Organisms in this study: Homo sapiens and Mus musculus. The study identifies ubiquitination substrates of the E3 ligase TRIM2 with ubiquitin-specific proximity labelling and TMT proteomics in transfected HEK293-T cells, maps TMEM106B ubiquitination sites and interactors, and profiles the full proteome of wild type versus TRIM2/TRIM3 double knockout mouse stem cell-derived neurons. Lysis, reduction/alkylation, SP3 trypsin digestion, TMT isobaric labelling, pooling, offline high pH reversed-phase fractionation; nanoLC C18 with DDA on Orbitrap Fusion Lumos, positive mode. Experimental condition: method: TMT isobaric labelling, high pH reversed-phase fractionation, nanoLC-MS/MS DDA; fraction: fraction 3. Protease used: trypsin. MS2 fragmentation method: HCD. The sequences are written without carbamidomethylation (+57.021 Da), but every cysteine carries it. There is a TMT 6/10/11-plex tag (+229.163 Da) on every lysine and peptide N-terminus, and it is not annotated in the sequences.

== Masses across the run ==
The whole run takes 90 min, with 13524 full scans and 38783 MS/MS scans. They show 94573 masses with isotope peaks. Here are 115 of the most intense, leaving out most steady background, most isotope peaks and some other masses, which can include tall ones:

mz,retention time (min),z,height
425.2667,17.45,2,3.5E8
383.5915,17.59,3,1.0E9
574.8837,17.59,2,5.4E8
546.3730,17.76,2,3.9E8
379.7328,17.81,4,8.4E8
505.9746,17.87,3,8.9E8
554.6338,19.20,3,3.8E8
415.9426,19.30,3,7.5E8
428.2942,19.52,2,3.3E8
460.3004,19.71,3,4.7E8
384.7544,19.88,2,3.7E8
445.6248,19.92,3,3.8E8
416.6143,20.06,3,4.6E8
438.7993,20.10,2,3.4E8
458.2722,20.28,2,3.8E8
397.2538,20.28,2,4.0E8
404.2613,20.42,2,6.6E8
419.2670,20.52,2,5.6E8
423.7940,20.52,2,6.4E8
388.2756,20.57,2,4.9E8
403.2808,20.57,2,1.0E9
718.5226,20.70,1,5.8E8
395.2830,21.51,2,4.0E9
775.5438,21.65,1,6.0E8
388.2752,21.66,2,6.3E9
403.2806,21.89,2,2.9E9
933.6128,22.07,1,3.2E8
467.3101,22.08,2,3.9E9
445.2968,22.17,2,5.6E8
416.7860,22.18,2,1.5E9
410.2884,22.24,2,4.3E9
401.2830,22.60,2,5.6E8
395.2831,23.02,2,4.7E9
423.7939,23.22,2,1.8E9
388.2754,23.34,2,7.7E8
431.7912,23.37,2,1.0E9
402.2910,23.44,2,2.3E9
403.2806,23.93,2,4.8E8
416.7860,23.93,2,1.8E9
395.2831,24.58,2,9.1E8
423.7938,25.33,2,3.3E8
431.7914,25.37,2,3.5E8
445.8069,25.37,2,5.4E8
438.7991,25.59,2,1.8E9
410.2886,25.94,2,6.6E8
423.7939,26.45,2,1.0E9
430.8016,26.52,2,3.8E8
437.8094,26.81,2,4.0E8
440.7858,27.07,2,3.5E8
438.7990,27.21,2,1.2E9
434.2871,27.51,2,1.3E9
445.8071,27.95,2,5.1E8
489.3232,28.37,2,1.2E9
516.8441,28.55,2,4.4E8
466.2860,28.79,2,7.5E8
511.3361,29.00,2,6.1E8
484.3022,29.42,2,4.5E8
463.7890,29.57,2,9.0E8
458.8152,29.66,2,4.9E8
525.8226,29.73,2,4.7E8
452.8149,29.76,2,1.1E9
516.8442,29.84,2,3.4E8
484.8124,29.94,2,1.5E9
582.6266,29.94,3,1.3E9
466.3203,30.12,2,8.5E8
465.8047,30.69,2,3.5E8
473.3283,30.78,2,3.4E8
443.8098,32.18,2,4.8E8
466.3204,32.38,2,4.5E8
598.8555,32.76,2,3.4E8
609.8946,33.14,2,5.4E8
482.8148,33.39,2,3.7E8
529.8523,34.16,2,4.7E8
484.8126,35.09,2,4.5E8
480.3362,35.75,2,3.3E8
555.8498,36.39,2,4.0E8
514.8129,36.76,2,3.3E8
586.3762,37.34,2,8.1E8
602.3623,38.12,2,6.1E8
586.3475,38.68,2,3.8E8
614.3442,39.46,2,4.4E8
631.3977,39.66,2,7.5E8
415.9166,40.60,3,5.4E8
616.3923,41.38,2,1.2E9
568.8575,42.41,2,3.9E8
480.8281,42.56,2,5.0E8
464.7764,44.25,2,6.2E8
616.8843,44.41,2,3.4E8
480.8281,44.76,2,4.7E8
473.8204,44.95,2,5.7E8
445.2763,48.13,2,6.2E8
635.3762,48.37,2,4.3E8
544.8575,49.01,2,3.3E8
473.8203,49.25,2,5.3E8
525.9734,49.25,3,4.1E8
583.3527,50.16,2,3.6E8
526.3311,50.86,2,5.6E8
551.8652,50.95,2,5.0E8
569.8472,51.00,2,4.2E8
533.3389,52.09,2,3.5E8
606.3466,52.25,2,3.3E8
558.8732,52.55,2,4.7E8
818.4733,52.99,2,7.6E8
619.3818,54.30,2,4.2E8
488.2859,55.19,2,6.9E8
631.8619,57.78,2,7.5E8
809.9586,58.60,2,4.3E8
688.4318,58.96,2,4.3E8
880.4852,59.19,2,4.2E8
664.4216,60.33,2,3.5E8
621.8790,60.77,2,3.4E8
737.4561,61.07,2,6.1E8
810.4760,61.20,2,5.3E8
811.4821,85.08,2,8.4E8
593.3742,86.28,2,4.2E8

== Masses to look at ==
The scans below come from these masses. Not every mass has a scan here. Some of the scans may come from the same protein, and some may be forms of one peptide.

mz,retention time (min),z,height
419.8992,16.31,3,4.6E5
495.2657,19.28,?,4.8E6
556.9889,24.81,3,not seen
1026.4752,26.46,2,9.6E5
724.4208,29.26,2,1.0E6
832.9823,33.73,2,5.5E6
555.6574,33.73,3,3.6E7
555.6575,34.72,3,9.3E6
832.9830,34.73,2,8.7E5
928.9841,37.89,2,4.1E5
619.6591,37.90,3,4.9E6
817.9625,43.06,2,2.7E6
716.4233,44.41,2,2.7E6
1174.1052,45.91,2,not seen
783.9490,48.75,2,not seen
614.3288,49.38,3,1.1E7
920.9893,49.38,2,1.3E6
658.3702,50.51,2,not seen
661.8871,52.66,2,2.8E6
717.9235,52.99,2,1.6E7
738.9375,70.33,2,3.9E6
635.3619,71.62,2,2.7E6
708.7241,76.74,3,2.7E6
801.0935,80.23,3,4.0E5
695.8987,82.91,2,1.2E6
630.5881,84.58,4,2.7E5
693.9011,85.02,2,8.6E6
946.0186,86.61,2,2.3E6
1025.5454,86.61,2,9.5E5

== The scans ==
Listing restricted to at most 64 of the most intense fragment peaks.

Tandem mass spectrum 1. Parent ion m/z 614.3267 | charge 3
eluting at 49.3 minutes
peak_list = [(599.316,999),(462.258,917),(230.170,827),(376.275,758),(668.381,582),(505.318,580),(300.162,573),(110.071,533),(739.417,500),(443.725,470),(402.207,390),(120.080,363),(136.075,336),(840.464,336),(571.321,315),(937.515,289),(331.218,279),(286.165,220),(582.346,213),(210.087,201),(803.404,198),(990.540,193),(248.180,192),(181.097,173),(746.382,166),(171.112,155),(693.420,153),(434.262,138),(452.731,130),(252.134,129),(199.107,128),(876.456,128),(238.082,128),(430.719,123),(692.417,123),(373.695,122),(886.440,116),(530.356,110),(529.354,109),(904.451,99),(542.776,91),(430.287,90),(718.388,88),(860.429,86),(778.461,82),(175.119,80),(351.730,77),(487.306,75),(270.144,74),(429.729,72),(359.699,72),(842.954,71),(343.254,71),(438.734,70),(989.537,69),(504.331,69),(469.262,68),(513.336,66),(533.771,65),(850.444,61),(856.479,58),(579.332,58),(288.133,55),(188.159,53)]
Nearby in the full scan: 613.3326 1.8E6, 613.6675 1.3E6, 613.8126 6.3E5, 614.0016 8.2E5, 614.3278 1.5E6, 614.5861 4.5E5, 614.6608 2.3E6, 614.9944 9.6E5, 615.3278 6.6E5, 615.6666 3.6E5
Labelled peaks: 376.275: y1, 505.318: y2, 668.381: y3, 739.417: y4, 840.464: y5, 937.515: y6, 469.262: y6^2, 331.218: b1, 462.258: b2, 599.316: b3, 300.162: b3^2, 746.382: b4, 373.695: b4^2, 803.404: b5, 402.207: b5^2, 904.451: b6, 452.731: b6^2, 487.306: y2-18, 886.440: b6-18, 443.725: b6-18^2, 542.776: b8-18^2, 434.262: a2, 571.321: a3, 718.388: a4, 876.456: a6, 171.112: TP-28 internal, 181.097: TP-18 internal, 199.107: TP internal, 252.134: PTA-18 internal, 270.144: PTA internal, 110.071: immonium H, 120.080: immonium F, 136.075: immonium Y, 230.170: whole tag
Best hit: TMHFGTPTAYEK
Assignment confidence: secure, 99%
Other candidates: none found
Protein: Xaa-Pro aminopeptidase 1 (Xpnpep1, Q6P1B1)

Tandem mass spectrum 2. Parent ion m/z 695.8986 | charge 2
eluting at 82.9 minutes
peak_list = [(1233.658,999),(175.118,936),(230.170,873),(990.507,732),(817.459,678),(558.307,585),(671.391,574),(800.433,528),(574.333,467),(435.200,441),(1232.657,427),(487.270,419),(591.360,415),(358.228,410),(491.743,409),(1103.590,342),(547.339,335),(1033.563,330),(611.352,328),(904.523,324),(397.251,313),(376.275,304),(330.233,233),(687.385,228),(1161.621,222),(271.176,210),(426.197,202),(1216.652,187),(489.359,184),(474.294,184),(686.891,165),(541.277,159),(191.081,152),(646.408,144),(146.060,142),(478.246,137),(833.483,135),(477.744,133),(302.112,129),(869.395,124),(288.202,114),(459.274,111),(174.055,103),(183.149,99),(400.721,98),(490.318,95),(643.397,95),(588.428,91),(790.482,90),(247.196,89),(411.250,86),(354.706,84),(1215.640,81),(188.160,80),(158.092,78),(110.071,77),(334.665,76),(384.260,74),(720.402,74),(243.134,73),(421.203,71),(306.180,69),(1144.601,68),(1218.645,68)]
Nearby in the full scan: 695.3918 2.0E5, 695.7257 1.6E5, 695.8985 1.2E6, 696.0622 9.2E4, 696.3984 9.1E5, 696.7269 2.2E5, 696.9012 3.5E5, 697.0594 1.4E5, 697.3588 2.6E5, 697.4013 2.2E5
Labelled peaks: 175.118: y1, 288.202: y2, 591.360: y4, 720.402: y5, 833.483: y6, 904.523: y7, 1033.563: y8, 358.228: b1, 487.270: b2, 558.307: b3, 671.391: b4, 800.433: b5, 990.507: b6, 1103.590: b7, 158.092: y1-17, 271.176: y2-17, 384.260: y3-17, 574.333: y4-17, 541.277: b3-17, 330.233: a1, 459.274: a2, 643.397: a4, 686.891: precursor-18^2, 687.385: precursor-17^2, 243.134: LE internal, 230.170: whole tag
Best hit: QEALEW[+3.9949]LIR
Assignment confidence: probable, 90%
Other candidates: none found
Protein: Xaa-Pro aminopeptidase 1 (Xpnpep1, Q6P1B1)

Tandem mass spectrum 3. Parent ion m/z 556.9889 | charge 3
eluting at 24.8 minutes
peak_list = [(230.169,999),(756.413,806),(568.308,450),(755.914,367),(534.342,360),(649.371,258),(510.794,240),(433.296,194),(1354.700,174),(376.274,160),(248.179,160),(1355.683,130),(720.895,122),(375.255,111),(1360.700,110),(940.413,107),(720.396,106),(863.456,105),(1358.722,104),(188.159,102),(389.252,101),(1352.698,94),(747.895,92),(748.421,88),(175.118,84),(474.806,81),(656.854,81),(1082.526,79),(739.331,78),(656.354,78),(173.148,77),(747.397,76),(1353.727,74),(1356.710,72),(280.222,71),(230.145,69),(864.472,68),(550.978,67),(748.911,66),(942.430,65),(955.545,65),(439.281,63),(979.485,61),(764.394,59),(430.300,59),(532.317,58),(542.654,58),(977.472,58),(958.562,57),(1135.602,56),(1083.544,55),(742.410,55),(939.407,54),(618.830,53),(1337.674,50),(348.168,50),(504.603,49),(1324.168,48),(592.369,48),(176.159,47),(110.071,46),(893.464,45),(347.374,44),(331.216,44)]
Labelled peaks: 376.274: y1, 433.296: y2, 534.342: y3, 649.371: y4, 764.394: y5, 1082.526: y7, 389.252: b2^2, 510.794: b4^2, 1135.602: b5, 568.308: b5^2, 618.830: b6^2, 550.978: precursor-18^3, 230.169: whole tag
Best hit: KW[+3.9949]QDDTGK
Assignment confidence: probable, 90%
Other candidates: none found
Protein: Large ribosomal subunit protein uL3 (Rpl3, P27659)

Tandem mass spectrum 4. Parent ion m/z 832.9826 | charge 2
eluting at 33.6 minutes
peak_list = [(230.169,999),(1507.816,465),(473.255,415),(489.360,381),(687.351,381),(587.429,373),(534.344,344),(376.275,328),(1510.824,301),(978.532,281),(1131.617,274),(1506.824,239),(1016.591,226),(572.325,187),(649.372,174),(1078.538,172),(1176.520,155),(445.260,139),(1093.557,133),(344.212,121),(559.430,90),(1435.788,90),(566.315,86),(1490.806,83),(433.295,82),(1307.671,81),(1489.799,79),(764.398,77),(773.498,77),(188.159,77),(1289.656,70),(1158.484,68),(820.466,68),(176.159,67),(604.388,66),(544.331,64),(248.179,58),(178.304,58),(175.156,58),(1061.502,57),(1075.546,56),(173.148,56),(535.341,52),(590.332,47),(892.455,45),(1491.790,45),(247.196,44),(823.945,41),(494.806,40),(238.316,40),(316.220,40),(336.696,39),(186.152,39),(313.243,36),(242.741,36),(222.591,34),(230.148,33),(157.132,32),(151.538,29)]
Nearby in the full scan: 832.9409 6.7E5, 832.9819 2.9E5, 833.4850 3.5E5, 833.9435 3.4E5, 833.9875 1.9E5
Against scan 3, this peptide measures about 3.99 Da lighter. Shared peaks include scan 3's y1, y2, y3, y4 and y5. Shifted by that mass, divided by the ion's charge: that scan's b5 to 1131.617, b5^2 to 566.315, y7 to 1078.538.
Labelled peaks: 376.275: y1, 433.295: y2, 534.344: y3, 649.372: y4, 764.398: y5, 892.455: y6, 1078.538: y7, 587.429: b1, 1016.591: b4, 1131.617: b5, 566.315: b5^2, 1061.502: y7-17, 559.430: a1, 230.169: whole tag
Best hit: KWQDDTGK
Assignment confidence: secure, 99%
Other candidates: none found
Protein: Large ribosomal subunit protein uL3 (Rpl3, P27659)

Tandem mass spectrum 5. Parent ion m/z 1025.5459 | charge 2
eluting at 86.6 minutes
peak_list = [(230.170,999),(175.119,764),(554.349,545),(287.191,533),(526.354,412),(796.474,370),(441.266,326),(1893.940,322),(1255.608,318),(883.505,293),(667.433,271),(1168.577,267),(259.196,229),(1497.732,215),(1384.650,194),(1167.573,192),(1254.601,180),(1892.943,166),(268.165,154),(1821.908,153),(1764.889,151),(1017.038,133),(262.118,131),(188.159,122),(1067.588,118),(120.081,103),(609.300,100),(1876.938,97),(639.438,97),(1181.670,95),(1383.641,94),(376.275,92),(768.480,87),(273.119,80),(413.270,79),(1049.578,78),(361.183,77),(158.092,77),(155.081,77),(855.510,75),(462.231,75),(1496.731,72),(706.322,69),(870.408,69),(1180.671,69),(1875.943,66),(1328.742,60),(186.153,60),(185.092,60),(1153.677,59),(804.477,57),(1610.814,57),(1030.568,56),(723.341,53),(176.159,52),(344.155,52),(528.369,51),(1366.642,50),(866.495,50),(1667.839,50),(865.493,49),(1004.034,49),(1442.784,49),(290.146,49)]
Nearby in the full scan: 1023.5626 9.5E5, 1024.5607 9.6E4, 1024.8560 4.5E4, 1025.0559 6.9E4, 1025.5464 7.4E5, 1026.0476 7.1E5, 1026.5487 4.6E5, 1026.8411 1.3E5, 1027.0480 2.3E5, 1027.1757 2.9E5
Labelled peaks: 175.119: y1, 290.146: y2, 361.183: y3, 462.231: y4, 609.300: y5, 723.341: y6, 870.408: y7, 1167.573: y10, 1254.601: y11, 1383.641: y12, 1496.731: y13, 287.191: b1, 441.266: b3, 554.349: b4, 667.433: b5, 796.474: b6, 883.505: b7, 1067.588: b9, 1180.671: b10, 1875.943: b16, 158.092: y1-17, 273.119: y2-17, 344.155: y3-17, 706.322: y6-17, 1366.642: y12-17, 865.493: b7-18, 1049.578: b9-18, 259.196: a1, 413.270: a3, 526.354: a4, 639.438: a5, 768.480: a6, 855.510: a7, 1017.038: precursor-17^2, 155.081: PG internal, 185.092: SP internal, 262.118: FN internal, 268.165: PGL internal, 120.081: immonium F, 230.170: whole tag, 866.495: b7-18 iso1, 1168.577: y10 iso1, 1181.670: b10 iso1, 1876.938: b16 iso1
Best hit: GPGLLESPSIFNFTADR
Assignment confidence: secure, 99%
Other candidates: none found
Protein: La-related protein 4B (Larp4b, Q6A0A2)

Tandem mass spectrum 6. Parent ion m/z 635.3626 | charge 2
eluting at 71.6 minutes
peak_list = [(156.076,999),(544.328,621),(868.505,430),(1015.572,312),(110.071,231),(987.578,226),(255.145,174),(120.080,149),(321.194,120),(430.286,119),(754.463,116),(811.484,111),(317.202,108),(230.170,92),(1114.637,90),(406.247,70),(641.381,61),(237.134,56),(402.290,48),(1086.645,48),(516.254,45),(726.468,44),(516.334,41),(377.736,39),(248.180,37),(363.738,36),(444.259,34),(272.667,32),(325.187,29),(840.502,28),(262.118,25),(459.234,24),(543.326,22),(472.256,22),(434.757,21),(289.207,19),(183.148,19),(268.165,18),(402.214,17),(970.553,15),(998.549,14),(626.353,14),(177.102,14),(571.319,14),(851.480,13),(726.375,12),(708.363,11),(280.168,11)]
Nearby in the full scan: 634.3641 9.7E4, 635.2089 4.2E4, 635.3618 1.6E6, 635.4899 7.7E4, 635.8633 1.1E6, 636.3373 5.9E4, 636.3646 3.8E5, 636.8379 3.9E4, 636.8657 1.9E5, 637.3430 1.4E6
Labelled peaks: 156.076: y1, 255.145: y2, 402.214: y3, 459.234: y4, 516.254: y5, 317.202: b1, 430.286: b2, 544.328: b3, 641.381: b4, 754.463: b5, 811.484: b6, 868.505: b7, 1015.572: b8, 1114.637: b9, 237.134: y2-18, 851.480: b7-17, 998.549: b8-17, 289.207: a1, 402.290: a2, 516.334: a3, 726.468: a5, 987.578: a8, 1086.645: a9, 626.353: precursor-18^2, 262.118: GGF internal, 268.165: PLG internal, 325.187: INP internal, 472.256: PLGGF internal, 571.319: PLGGFV internal, 110.071: immonium H, 120.080: immonium F, 230.170: whole tag
Best hit: SINPLGGFVH
Assignment confidence: secure, 99%
Other candidates: none found
Protein: Large ribosomal subunit protein uL3 (Rpl3, P27659)

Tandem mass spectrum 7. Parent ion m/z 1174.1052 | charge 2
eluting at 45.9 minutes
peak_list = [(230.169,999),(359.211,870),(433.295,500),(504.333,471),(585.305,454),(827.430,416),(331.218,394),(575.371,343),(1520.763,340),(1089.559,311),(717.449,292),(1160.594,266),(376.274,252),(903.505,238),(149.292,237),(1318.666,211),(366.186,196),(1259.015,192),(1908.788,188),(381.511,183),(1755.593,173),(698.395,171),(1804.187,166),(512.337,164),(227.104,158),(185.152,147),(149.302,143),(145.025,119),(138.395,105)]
Labelled peaks: 376.274: y1, 433.295: y2, 504.333: y3, 575.371: y4, 717.449: y6, 903.505: y8, 1089.559: y10, 1160.594: y11, 1318.666: y13, 1520.763: y15, 359.211: b1, 585.305: b3, 698.395: b4, 827.430: b5, 331.218: a1, 230.169: whole tag
Best hit: EPELETTGTAGEGEAAAAGK
Assignment confidence: secure, 99%
Other candidates: none found
Protein: ATP-dependent RNA helicase DDX51 (Ddx51, Q6P9R1)

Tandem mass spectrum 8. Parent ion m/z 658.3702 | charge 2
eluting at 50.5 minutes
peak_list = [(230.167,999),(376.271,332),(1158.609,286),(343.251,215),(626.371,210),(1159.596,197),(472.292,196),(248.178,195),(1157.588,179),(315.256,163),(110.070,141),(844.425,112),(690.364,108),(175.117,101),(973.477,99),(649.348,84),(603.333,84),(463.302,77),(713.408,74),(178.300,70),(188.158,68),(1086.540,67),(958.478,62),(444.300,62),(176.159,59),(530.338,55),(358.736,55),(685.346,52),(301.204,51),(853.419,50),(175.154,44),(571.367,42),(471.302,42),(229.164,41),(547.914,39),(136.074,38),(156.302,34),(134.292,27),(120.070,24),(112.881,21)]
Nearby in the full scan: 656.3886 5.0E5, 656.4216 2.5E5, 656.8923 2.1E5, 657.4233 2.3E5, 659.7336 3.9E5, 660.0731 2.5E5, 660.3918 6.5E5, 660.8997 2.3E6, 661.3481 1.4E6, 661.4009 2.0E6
Labelled peaks: 376.271: y1, 463.302: y2, 626.371: y3, 844.425: y5, 973.477: y6, 343.251: b1, 472.292: b2, 603.333: b3, 690.364: b4, 853.419: b5, 315.256: a1, 444.300: a2, 136.074: immonium Y, 230.167: whole tag
Best hit: LEMSYSK
Assignment confidence: secure, 99%
Other candidates: none found
Protein: UDP-N-acetylglucosamine--dolichyl-phosphate N-acetylglucosaminephosphotransferase (Dpagt1, P42867)

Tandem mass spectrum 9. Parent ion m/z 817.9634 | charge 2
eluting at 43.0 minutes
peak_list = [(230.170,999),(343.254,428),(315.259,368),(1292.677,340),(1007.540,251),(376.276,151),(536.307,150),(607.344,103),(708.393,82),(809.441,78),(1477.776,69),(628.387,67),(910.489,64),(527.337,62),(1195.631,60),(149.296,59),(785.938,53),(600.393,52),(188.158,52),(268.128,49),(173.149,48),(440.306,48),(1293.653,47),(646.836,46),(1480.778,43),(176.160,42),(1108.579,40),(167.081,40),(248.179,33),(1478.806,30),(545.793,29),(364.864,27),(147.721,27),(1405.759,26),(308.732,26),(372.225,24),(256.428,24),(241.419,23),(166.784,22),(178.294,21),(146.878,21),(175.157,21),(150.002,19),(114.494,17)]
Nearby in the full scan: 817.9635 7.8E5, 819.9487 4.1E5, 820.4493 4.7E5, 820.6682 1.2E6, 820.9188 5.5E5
Labelled peaks: 376.276: y1, 536.307: y2, 607.344: y3, 708.393: y4, 809.441: y5, 910.489: y6, 1007.540: y7, 1108.579: y8, 1195.631: y9, 1292.677: y10, 646.836: y10^2, 343.254: b1, 440.306: b2, 527.337: b3, 628.387: b4, 545.793: y8-18^2, 315.259: a1, 600.393: a4, 230.170: whole tag
Best hit: LPSTPTTTACK
Assignment confidence: secure, 99%
Other candidates: none found
Protein: La-related protein 4B (Larp4b, Q6A0A2)

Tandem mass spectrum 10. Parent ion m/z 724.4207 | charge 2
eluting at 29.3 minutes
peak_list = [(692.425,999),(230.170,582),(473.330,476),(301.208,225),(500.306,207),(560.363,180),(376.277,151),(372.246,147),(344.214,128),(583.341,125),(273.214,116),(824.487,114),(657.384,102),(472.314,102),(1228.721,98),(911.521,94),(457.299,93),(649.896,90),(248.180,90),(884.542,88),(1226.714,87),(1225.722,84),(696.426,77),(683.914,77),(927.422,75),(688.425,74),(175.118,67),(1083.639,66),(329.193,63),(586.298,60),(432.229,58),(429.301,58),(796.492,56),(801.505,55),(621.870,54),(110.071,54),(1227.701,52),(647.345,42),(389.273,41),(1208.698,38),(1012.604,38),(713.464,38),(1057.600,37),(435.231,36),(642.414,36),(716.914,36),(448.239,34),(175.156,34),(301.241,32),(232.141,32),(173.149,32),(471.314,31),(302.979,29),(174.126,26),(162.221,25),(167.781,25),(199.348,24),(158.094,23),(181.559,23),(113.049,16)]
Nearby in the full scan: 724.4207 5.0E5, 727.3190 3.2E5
Labelled peaks: 376.277: y1, 473.330: y2, 560.363: y3, 688.425: y4, 801.505: y5, 301.208: b1, 372.246: b2, 500.306: b3, 647.345: b4, 884.542: y6-64, 1012.604: y7-64, 1083.639: y8-64, 583.341: b4-64, 696.426: b5-64, 824.487: b6-64, 911.521: b7-64, 273.214: a1, 472.314: a3, 692.425: precursor-64^2, 230.170: whole tag
Best hit: AAQM[+15.9949]LQSPK
Assignment confidence: secure, 99%
Other candidates: none found
Protein: U3 small nucleolar RNA-associated protein 25 homolog (Utp25, Q8BTT6)

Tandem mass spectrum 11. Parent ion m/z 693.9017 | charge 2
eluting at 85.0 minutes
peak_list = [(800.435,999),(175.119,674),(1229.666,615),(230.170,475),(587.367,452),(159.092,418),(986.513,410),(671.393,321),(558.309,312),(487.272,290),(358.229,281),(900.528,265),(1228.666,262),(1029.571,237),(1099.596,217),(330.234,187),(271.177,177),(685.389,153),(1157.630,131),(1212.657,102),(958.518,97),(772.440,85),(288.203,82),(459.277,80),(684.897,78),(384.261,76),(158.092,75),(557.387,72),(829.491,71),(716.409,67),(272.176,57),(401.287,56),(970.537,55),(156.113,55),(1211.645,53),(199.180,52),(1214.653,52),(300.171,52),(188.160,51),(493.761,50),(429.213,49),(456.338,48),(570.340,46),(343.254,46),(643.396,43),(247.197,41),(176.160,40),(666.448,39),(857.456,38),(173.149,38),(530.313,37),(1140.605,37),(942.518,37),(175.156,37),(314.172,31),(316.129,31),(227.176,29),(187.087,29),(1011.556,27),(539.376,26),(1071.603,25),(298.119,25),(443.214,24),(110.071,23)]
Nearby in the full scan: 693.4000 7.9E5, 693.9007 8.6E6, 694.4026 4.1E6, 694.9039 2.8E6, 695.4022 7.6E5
Against scan 2, this peptide measures about 3.99 Da lighter. Recurring here: that scan's b1, b2, b3, b4, b5, y1 and y2. Shifted by that mass: that scan's b6 to 986.513, b7 to 1099.596, y4 to 587.367, y5 to 716.409, y6 to 829.491.
Labelled peaks: 175.119: y1, 288.203: y2, 401.287: y3, 587.367: y4, 716.409: y5, 829.491: y6, 900.528: y7, 1029.571: y8, 358.229: b1, 487.272: b2, 558.309: b3, 671.393: b4, 800.435: b5, 986.513: b6, 1099.596: b7, 158.092: y1-17, 271.177: y2-17, 384.261: y3-17, 570.340: y4-17, 1011.556: y8-18, 330.234: a1, 459.277: a2, 530.313: a3, 643.396: a4, 772.440: a5, 958.518: a6, 1071.603: a7, 684.897: precursor-18^2, 685.389: precursor-17^2, 199.180: LI-28 internal, 227.176: LI internal, 272.176: WL-28 internal, 298.119: EW-18 internal, 300.171: WL internal, 314.172: EAL internal, 316.129: EW internal, 429.213: LEW internal, 443.214: EALE internal, 159.092: immonium W, 230.170: whole tag
Best hit: QEALEWLIR
Assignment confidence: secure, 99%
Other candidates: none found
Protein: Xaa-Pro aminopeptidase 1 (Xpnpep1, Q6P1B1)

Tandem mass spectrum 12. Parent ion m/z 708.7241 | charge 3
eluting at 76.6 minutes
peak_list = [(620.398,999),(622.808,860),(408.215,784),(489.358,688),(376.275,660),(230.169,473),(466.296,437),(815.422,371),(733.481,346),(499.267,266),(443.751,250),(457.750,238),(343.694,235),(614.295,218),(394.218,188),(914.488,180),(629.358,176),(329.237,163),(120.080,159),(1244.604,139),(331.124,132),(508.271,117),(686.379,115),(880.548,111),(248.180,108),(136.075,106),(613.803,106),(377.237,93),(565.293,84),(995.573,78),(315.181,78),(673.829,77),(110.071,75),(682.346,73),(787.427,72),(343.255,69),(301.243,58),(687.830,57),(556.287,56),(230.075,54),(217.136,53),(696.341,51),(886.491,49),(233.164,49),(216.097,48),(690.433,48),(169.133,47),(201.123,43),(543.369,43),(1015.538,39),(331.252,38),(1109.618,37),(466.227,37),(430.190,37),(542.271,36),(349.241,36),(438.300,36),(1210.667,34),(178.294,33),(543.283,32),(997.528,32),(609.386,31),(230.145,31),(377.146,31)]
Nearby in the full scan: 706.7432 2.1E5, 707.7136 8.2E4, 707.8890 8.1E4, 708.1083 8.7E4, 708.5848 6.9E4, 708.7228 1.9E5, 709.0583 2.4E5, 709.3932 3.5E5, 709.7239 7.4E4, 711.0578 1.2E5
Labelled peaks: 376.275: y1, 489.358: y2, 620.398: y3, 733.481: y4, 880.548: y5, 995.573: y6, 1109.618: y7, 1210.667: y8, 329.237: b1, 466.296: b2, 629.358: b3, 315.181: b3^2, 686.379: b4, 343.694: b4^2, 815.422: b5, 408.215: b5^2, 914.488: b6, 457.750: b6^2, 1015.538: b7, 508.271: b7^2, 565.293: b8^2, 1244.604: b9, 622.808: b9^2, 696.341: b10^2, 997.528: b7-18, 499.267: b7-18^2, 556.287: b8-18^2, 613.803: b9-18^2, 614.295: b9-17^2, 687.830: b10-17^2, 301.243: a1, 438.300: a2, 787.427: a5, 886.491: a6, 201.123: VT internal, 216.097: TN internal, 230.075: ND internal, 331.124: TND internal, 377.146: NDF internal, 430.190: VTND internal, 110.071: immonium H, 120.080: immonium F, 136.075: immonium Y, 230.169: whole tag
Best hit: VHYGEVTNDFIMLK
Assignment confidence: secure, 99%
Other candidates: none found
Protein: Large ribosomal subunit protein uL3 (Rpl3, P27659)

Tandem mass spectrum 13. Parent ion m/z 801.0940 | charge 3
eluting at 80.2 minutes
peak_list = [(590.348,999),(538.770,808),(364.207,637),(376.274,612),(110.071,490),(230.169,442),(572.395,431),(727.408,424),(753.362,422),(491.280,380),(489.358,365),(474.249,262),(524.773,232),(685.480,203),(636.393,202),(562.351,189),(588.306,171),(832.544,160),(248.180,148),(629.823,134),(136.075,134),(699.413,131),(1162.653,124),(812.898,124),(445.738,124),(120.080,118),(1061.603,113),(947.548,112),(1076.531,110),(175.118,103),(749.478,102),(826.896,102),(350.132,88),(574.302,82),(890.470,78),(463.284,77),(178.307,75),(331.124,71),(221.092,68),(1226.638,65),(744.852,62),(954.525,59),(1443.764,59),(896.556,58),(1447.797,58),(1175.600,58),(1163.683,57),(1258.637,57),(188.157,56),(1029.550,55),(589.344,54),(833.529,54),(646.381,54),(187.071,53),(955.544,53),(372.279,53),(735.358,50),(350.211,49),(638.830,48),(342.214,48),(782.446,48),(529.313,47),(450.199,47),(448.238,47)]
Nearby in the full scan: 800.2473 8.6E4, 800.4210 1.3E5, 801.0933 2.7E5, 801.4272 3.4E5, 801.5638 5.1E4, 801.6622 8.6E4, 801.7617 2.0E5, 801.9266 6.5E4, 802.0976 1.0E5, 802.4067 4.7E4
Labelled peaks: 376.274: y1, 489.358: y2, 636.393: y3, 749.478: y4, 491.280: b3, 590.348: b4, 727.408: b5, 364.207: b5^2, 890.470: b6, 445.738: b6^2, 474.249: b7^2, 1076.531: b8, 538.770: b8^2, 1175.600: b9, 588.306: b9^2, 638.830: b10^2, 753.362: b12^2, 826.896: b13^2, 572.395: y3-64, 685.480: y4-64, 832.544: y5-64, 1447.797: y11-64, 1258.637: b10-18, 629.823: b10-18^2, 744.852: b12-17^2, 463.284: a3, 562.351: a4, 699.413: a5, 187.071: GE internal, 221.092: YG internal, 331.124: TND internal, 350.132: YGE internal, 110.071: immonium H, 120.080: immonium F, 136.075: immonium Y, 230.169: whole tag
Best hit: GGFVHYGEVTNDFIM[+15.9949]LK
Assignment confidence: secure, 99%
Other candidates: none found
Protein: Large ribosomal subunit protein uL3 (Rpl3, P27659)

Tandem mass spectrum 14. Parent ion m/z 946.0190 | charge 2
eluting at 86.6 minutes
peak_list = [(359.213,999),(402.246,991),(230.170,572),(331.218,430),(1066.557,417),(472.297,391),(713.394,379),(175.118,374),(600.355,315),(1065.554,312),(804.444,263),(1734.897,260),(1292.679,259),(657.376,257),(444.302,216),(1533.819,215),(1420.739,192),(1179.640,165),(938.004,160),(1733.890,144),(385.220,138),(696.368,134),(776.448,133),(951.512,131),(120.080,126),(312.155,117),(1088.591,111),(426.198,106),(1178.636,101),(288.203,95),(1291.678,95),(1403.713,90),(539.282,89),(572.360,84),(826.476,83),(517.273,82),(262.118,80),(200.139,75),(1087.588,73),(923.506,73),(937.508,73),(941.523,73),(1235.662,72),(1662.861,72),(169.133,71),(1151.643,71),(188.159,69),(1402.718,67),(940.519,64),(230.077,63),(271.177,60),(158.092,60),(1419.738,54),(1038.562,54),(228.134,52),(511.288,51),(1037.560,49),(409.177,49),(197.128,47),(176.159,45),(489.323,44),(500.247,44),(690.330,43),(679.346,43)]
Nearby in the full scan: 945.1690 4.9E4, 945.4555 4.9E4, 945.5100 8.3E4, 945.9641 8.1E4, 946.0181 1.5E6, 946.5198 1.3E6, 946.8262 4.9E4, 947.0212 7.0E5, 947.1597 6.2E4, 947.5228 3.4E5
Labelled peaks: 175.118: y1, 288.203: y2, 402.246: y3, 517.273: y4, 713.394: y6, 826.476: y7, 940.519: y8, 1087.588: y9, 1291.678: y11, 1419.738: y12, 359.213: b1, 472.297: b2, 600.355: b3, 657.376: b4, 804.444: b5, 951.512: b6, 1065.554: b7, 1178.636: b8, 158.092: y1-17, 271.177: y2-17, 385.220: y3-17, 500.247: y4-17, 696.368: y6-17, 1402.718: y12-17, 331.218: a1, 444.302: a2, 572.360: a3, 776.448: a5, 1037.560: a7, 937.508: precursor-17^2, 169.133: PV-28 internal, 197.128: PV internal, 200.139: NI-28 internal, 228.134: NI internal, 230.077: DN internal, 262.118: FN internal, 312.155: PVD internal, 426.198: PVDN internal, 539.282: PVDNL internal, 120.080: immonium F, 230.170: whole tag, 938.004: precursor-17^2 iso1, 941.523: y8 iso1, 1038.562: a7 iso1, 1403.713: y12-17 iso1
Best hit: EIQGFFNIPVDNLR
Assignment confidence: secure, 99%
Other candidates: none found
Protein: Phosphoribosyl pyrophosphate synthase-associated protein 2 (Prpsap2, Q8R574)

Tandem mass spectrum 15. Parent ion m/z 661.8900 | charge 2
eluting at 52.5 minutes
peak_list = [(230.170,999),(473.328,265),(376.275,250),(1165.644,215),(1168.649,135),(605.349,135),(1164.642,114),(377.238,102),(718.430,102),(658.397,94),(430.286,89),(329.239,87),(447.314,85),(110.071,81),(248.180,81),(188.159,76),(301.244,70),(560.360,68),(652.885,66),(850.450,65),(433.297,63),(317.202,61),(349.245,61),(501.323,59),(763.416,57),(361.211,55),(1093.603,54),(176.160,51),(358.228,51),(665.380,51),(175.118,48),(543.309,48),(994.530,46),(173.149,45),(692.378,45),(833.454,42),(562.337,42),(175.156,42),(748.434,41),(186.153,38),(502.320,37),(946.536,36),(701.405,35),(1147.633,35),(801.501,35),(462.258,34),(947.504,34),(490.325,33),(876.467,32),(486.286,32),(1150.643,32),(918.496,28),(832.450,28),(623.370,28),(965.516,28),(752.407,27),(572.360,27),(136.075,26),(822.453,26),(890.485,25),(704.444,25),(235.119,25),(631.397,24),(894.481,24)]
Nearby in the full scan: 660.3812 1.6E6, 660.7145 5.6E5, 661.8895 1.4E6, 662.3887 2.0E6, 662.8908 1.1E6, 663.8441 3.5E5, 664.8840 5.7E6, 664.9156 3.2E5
Labelled peaks: 376.275: y1, 473.328: y2, 560.360: y3, 631.397: y4, 718.430: y5, 833.454: y6, 946.536: y7, 377.238: b1, 490.325: b2, 605.349: b3, 692.378: b4, 763.416: b5, 850.450: b6, 947.504: b7, 701.405: y5-17, 349.245: a1, 822.453: a6, 652.885: precursor-18^2, 230.170: whole tag
Best hit: FLDSASPK
Assignment confidence: secure, 99%
Other candidates: none found
Protein: Zinc finger protein 800 (Znf800, Q0VEE6)

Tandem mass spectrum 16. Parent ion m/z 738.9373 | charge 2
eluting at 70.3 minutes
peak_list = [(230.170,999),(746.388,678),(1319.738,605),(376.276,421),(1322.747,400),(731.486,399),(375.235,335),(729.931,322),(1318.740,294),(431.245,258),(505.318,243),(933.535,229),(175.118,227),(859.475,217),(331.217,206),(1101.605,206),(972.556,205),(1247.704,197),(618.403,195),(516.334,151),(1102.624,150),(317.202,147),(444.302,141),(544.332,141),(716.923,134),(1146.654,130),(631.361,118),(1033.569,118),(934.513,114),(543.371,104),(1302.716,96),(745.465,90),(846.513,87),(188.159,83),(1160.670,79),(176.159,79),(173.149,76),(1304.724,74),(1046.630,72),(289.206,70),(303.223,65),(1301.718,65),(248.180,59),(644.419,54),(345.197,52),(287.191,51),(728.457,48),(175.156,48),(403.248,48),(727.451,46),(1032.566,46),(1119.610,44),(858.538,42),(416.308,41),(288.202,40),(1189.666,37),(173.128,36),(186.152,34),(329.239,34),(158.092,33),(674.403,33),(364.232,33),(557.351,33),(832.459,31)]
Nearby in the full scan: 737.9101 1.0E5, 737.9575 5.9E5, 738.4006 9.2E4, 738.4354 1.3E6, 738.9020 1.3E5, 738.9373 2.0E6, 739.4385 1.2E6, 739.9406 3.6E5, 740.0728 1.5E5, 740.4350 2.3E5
Labelled peaks: 376.276: y1, 505.318: y2, 618.403: y3, 731.486: y4, 846.513: y5, 1046.630: y7, 1160.670: y8, 317.202: b1, 431.245: b2, 544.332: b3, 631.361: b4, 746.388: b5, 859.475: b6, 972.556: b7, 1101.605: b8, 289.206: a1, 403.248: a2, 516.334: a3, 729.931: precursor-18^2, 230.170: whole tag
Best hit: SNLSDLLEK
Assignment confidence: secure, 99%
Other candidates: none found
Protein: Protein O-glucosyltransferase 2 (Poglut2, Q9JHP7)
Further peaks fit a co-eluting peptide: TIVTTLQDSIR [z=2] - 175.118: y1, 288.202: y2, 375.235: y3, 444.302: b2, 543.371: b3, 644.419: b4, 745.465: b5, 1032.566: y9

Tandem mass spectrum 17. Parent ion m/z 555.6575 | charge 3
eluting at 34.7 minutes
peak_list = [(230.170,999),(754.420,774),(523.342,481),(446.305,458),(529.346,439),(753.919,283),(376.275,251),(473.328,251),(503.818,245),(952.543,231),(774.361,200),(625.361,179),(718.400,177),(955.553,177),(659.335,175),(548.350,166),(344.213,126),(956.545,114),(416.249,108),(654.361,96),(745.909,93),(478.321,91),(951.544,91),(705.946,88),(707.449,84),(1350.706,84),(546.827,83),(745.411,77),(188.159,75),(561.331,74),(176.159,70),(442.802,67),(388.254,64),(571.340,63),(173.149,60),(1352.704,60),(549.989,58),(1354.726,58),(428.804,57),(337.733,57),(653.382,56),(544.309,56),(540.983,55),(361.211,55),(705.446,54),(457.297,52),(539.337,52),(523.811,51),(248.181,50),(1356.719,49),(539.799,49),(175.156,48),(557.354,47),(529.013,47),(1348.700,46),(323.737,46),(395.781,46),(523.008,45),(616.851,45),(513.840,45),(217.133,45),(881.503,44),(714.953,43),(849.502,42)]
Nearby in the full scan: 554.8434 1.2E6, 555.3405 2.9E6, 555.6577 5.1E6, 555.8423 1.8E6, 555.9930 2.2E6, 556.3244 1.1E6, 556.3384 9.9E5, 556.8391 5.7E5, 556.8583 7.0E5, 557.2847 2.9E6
Labelled peaks: 376.275: y1, 395.781: y3^2, 446.305: y4^2, 503.818: y5^2, 561.331: y6^2, 625.361: y7^2, 416.249: b1, 544.309: b2, 659.335: b3, 774.361: b4, 616.851: y7-17^2, 388.254: a1, 230.170: whole tag
Best hit: WQDDTGKK
Assignment confidence: secure, 99%
Other candidates: none found
Protein: Large ribosomal subunit protein uL3 (Rpl3, P27659)

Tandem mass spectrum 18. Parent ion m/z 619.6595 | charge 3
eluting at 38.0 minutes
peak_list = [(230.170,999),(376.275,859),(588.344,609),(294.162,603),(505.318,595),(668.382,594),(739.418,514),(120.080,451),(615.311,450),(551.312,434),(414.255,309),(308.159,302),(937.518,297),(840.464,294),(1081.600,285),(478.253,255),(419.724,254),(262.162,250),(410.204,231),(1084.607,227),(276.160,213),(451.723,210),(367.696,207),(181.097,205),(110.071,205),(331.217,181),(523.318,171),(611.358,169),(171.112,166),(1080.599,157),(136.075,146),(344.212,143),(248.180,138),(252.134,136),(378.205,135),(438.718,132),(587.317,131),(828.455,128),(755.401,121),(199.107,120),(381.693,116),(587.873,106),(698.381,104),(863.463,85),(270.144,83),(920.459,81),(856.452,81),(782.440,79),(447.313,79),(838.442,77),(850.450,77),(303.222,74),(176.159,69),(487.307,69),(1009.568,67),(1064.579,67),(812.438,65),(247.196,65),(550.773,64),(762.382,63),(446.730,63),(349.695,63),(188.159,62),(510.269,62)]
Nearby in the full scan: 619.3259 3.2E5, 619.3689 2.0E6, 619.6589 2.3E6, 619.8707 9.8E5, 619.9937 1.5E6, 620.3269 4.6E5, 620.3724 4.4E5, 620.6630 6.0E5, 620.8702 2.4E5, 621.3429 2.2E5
Relative to scan 1, the neutral mass is about 16.00 Da heavier. Recurring here: scan 1's b1, y1, y2, y3, y4, y5 and y6. Shifted by that mass, divided by the ion's charge: that scan's b2 to 478.253, b3 to 615.311, b3^2 to 308.159, b4 to 762.382, b4^2 to 381.693.
Labelled peaks: 376.275: y1, 505.318: y2, 668.382: y3, 739.418: y4, 840.464: y5, 937.518: y6, 331.217: b1, 478.253: b2, 615.311: b3, 308.159: b3^2, 762.382: b4, 381.693: b4^2, 410.204: b5^2, 487.307: y2-18, 414.255: b2-64, 551.312: b3-64, 698.381: b4-64, 755.401: b5-64, 856.452: b6-64, 451.723: b6-18^2, 550.773: b8-18^2, 303.222: a1, 587.317: a3, 171.112: TP-28 internal, 181.097: TP-18 internal, 199.107: TP internal, 252.134: PTA-18 internal, 270.144: PTA internal, 110.071: immonium H, 120.080: immonium F, 136.075: immonium Y, 230.170: whole tag
Best hit: TM[+15.9949]HFGTPTAYEK
Assignment confidence: secure, 99%
Other candidates: none found
Protein: Xaa-Pro aminopeptidase 1 (Xpnpep1, Q6P1B1)

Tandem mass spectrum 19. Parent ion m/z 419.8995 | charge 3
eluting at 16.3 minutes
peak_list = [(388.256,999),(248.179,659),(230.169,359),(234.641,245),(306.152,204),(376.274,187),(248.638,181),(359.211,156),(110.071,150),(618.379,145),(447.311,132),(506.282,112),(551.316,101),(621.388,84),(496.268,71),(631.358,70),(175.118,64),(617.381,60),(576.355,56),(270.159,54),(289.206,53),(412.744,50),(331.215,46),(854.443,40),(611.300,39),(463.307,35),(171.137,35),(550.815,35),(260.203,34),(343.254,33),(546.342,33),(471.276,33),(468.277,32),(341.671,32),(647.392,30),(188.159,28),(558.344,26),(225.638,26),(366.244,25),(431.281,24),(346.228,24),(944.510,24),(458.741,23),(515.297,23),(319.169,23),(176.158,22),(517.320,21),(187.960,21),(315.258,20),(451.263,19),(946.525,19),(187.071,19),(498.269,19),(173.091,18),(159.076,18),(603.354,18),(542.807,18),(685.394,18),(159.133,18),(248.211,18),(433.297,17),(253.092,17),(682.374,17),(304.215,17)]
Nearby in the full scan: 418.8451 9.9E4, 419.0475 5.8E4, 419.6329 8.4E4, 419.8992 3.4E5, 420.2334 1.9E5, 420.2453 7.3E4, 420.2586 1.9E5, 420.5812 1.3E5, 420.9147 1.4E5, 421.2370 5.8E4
Labelled peaks: 376.274: y1, 447.311: y2, 576.355: y3, 647.392: y4, 359.211: b1, 496.268: b2, 248.638: b2^2, 611.300: b3, 306.152: b3^2, 341.671: b4^2, 558.344: y3-18, 331.215: a1, 468.277: a2, 110.071: immonium H, 230.169: whole tag
Best hit: EHDAEAK
Assignment confidence: secure, 99%
Other candidates: none found
Protein: Protein O-glucosyltransferase 2 (Poglut2, Q9JHP7)

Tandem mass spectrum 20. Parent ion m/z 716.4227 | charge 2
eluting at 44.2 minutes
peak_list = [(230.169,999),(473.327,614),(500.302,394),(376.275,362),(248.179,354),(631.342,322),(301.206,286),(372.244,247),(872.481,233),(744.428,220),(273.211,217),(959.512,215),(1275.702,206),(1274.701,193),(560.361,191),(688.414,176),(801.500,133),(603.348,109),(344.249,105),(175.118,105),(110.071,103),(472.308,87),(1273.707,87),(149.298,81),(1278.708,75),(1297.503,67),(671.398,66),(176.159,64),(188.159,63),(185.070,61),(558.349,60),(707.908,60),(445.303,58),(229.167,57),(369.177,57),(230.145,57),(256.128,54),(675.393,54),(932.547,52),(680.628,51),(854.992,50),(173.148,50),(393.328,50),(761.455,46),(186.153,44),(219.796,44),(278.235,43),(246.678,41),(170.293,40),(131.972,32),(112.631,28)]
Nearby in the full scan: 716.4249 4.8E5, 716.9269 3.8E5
Relative to scan 10, this peptide measures about 16.00 Da lighter. Recurring here: that scan's b1, b2, b3, y1, y2, y3, y4 and y5. Shifted by that mass: scan 10's b4 to 631.342.
Labelled peaks: 376.275: y1, 473.327: y2, 560.361: y3, 688.414: y4, 801.500: y5, 932.547: y6, 301.206: b1, 372.244: b2, 500.302: b3, 631.342: b4, 744.428: b5, 872.481: b6, 959.512: b7, 671.398: y4-17, 273.211: a1, 344.249: a2, 472.308: a3, 603.348: a4, 707.908: precursor-17^2, 230.169: whole tag
Best hit: AAQMLQSPK
Assignment confidence: secure, 99%
Other candidates: none found
Protein: U3 small nucleolar RNA-associated protein 25 homolog (Utp25, Q8BTT6)

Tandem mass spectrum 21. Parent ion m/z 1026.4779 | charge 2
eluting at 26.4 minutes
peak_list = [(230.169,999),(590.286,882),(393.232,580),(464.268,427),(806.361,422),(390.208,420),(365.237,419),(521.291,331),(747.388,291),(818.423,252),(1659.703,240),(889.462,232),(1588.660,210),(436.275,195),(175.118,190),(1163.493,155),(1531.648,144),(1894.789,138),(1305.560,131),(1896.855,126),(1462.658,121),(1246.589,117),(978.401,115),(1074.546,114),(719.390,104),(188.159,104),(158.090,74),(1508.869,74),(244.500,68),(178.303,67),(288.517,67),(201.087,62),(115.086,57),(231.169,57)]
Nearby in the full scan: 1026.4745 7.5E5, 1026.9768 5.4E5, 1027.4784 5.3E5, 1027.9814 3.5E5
Labelled peaks: 175.118: y1, 390.208: y4, 590.286: y6, 806.361: y8, 978.401: y10, 1163.493: y12, 1305.560: y14, 1531.648: y16, 1588.660: y17, 1659.703: y18, 393.232: b1, 464.268: b2, 521.291: b3, 747.388: b5, 818.423: b6, 889.462: b7, 1074.546: b9, 1246.589: b11, 1462.658: b13, 158.090: y1-17, 365.237: a1, 436.275: a2, 719.390: a5, 201.087: EA internal, 230.169: whole tag
Best hit: YAGPEAAGQGDTDAEAGSR
Assignment confidence: secure, 99%
Other candidates: none found
Protein: ATP-dependent RNA helicase DDX51 (Ddx51, Q6P9R1)

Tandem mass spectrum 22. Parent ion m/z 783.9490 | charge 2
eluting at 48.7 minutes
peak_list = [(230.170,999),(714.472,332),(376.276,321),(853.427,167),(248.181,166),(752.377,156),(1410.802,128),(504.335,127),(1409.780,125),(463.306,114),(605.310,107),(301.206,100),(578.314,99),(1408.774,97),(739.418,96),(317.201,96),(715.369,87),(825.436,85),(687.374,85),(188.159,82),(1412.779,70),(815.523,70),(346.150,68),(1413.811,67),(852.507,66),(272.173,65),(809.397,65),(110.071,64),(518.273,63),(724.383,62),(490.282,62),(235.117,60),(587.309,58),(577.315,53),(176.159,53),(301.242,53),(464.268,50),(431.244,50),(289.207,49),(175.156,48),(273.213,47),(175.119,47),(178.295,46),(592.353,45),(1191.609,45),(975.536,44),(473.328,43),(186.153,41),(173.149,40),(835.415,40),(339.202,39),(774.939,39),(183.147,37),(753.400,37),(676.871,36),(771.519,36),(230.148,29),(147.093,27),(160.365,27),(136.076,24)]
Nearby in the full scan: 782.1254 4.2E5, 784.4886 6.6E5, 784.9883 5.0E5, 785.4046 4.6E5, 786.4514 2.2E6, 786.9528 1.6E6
Labelled peaks: 376.276: y1, 504.335: y2, 714.472: y4, 815.523: y5, 317.201: b1, 431.244: b2, 518.273: b3, 605.310: b4, 752.377: b5, 853.427: b6, 1191.609: b9, 835.415: b6-18, 289.207: a1, 490.282: a3, 577.315: a4, 724.383: a5, 825.436: a6, 774.939: precursor-18^2, 339.202: PLQ internal, 230.170: whole tag
Best hit: SNSSFTPLQK
Assignment confidence: secure, 99%
Other candidates: none found
Protein: U3 small nucleolar RNA-associated protein 25 homolog (Utp25, Q8BTT6)

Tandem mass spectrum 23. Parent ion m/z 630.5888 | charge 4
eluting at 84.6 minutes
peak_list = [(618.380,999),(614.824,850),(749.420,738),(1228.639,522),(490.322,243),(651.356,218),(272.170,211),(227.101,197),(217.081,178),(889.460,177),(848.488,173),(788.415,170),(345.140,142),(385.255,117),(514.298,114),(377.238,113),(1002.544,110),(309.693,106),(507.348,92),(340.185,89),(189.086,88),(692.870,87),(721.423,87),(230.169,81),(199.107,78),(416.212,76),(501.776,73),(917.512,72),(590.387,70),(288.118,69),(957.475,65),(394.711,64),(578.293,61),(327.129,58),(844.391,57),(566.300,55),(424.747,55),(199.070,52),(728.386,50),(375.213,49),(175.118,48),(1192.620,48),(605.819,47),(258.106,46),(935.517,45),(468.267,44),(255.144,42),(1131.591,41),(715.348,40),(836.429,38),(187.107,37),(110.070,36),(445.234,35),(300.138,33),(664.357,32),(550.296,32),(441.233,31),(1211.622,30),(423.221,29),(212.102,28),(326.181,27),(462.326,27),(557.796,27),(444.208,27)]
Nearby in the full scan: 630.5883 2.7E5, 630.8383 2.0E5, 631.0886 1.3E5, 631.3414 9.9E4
Labelled peaks: 175.118: y1, 272.170: y2, 385.255: y3, 514.298: y4, 651.356: y5, 326.181: y5^2, 788.415: y6, 394.711: y6^2, 889.460: y7, 445.234: y7^2, 1002.544: y8, 501.776: y8^2, 1131.591: y9, 566.300: y9^2, 1228.639: y10, 614.824: y10^2, 664.357: y11^2, 692.870: y12^2, 728.386: y13^2, 836.429: y15^2, 377.238: b1, 490.322: b2, 618.380: b3, 749.420: b4, 848.488: b5, 935.517: b6, 1192.620: b9, 255.144: y2-17, 1211.622: y10-17, 605.819: y10-18^2, 917.512: b6-18, 462.326: a2, 590.387: a3, 721.423: a4, 187.107: VS internal, 189.086: SE-28 internal, 199.070: SE-18 internal, 199.107: PE-28 internal, 217.081: SE internal, 227.101: PE internal, 258.106: EAG internal, 288.118: SEA internal, 340.185: PEL internal, 345.140: SEAG internal, 441.233: PELT internal, 578.293: PELTH internal, 715.348: PELTHH internal, 110.070: immonium H, 230.169: whole tag
Best hit: FLQMVSEAGVPELTHHEIPR
Assignment confidence: secure, 99%
Other candidates: none found
Protein: ATP-dependent RNA helicase DDX51 (Ddx51, Q6P9R1)

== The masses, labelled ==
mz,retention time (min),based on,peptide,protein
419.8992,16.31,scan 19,EHDAEAK,Poglut2
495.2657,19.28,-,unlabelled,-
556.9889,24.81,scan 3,KW[+3.9949]QDDTGK,Rpl3
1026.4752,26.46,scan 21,YAGPEAAGQGDTDAEAGSR,Ddx51
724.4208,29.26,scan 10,AAQM[+15.9949]LQSPK,Utp25
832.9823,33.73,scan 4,KWQDDTGK,Rpl3
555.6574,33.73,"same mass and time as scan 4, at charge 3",KWQDDTGK,Rpl3
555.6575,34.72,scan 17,WQDDTGKK,Rpl3
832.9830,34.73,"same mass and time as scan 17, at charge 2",WQDDTGKK,Rpl3
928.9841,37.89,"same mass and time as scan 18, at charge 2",TM[+15.9949]HFGTPTAYEK,Xpnpep1
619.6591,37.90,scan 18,TM[+15.9949]HFGTPTAYEK,Xpnpep1
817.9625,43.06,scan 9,LPSTPTTTACK,Larp4b
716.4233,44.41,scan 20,AAQMLQSPK,Utp25
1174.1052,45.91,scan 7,EPELETTGTAGEGEAAAAGK,Ddx51
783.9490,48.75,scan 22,SNSSFTPLQK,Utp25
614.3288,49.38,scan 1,TMHFGTPTAYEK,Xpnpep1
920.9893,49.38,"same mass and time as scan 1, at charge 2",TMHFGTPTAYEK,Xpnpep1
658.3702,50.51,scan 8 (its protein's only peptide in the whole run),LEMSYSK,Dpagt1 (rests on one peptide)
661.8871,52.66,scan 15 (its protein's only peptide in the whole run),FLDSASPK,Znf800 (rests on one peptide)
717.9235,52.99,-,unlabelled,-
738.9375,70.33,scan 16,SNLSDLLEK,Poglut2
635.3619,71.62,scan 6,SINPLGGFVH,Rpl3
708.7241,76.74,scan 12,VHYGEVTNDFIMLK,Rpl3
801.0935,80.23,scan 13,GGFVHYGEVTNDFIM[+15.9949]LK,Rpl3
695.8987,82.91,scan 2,QEALEW[+3.9949]LIR,Xpnpep1
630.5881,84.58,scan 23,FLQMVSEAGVPELTHHEIPR,Ddx51
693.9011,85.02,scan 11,QEALEWLIR,Xpnpep1
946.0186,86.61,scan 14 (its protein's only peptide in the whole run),EIQGFFNIPVDNLR,Prpsap2 (rests on one peptide)
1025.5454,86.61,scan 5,GPGLLESPSIFNFTADR,Larp4b

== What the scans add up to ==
- Scans 1, 2, 11 and 18: 2 peptides of Xaa-Pro aminopeptidase 1 (Xpnpep1, Q6P1B1). These scans cover residues 430-441 and 606-614 of its 623 residues.
- Scans 3, 4, 6, 12, 13 and 17: 5 peptides of Large ribosomal subunit protein uL3 (Rpl3, P27659). These scans cover residues 136-144 and 313-334 of its 403 residues.
- Scans 5 and 9: 2 peptides of La-related protein 4B (Larp4b, Q6A0A2). These scans cover residues 430-446 and 626-636 of its 741 residues.
- Scans 7, 21 and 23: 3 peptides of ATP-dependent RNA helicase DDX51 (Ddx51, Q6P9R1). These scans cover residues 9-27, 46-65 and 590-609 of its 639 residues.
- Scans 10, 20 and 22: 2 peptides of U3 small nucleolar RNA-associated protein 25 homolog (Utp25, Q8BTT6). These scans cover residues 287-296 and 754-762 of its 772 residues.
- Scans 16 and 19: 2 peptides of Protein O-glucosyltransferase 2 (Poglut2, Q9JHP7). These scans cover residues 413-421 and 427-433 of its 502 residues.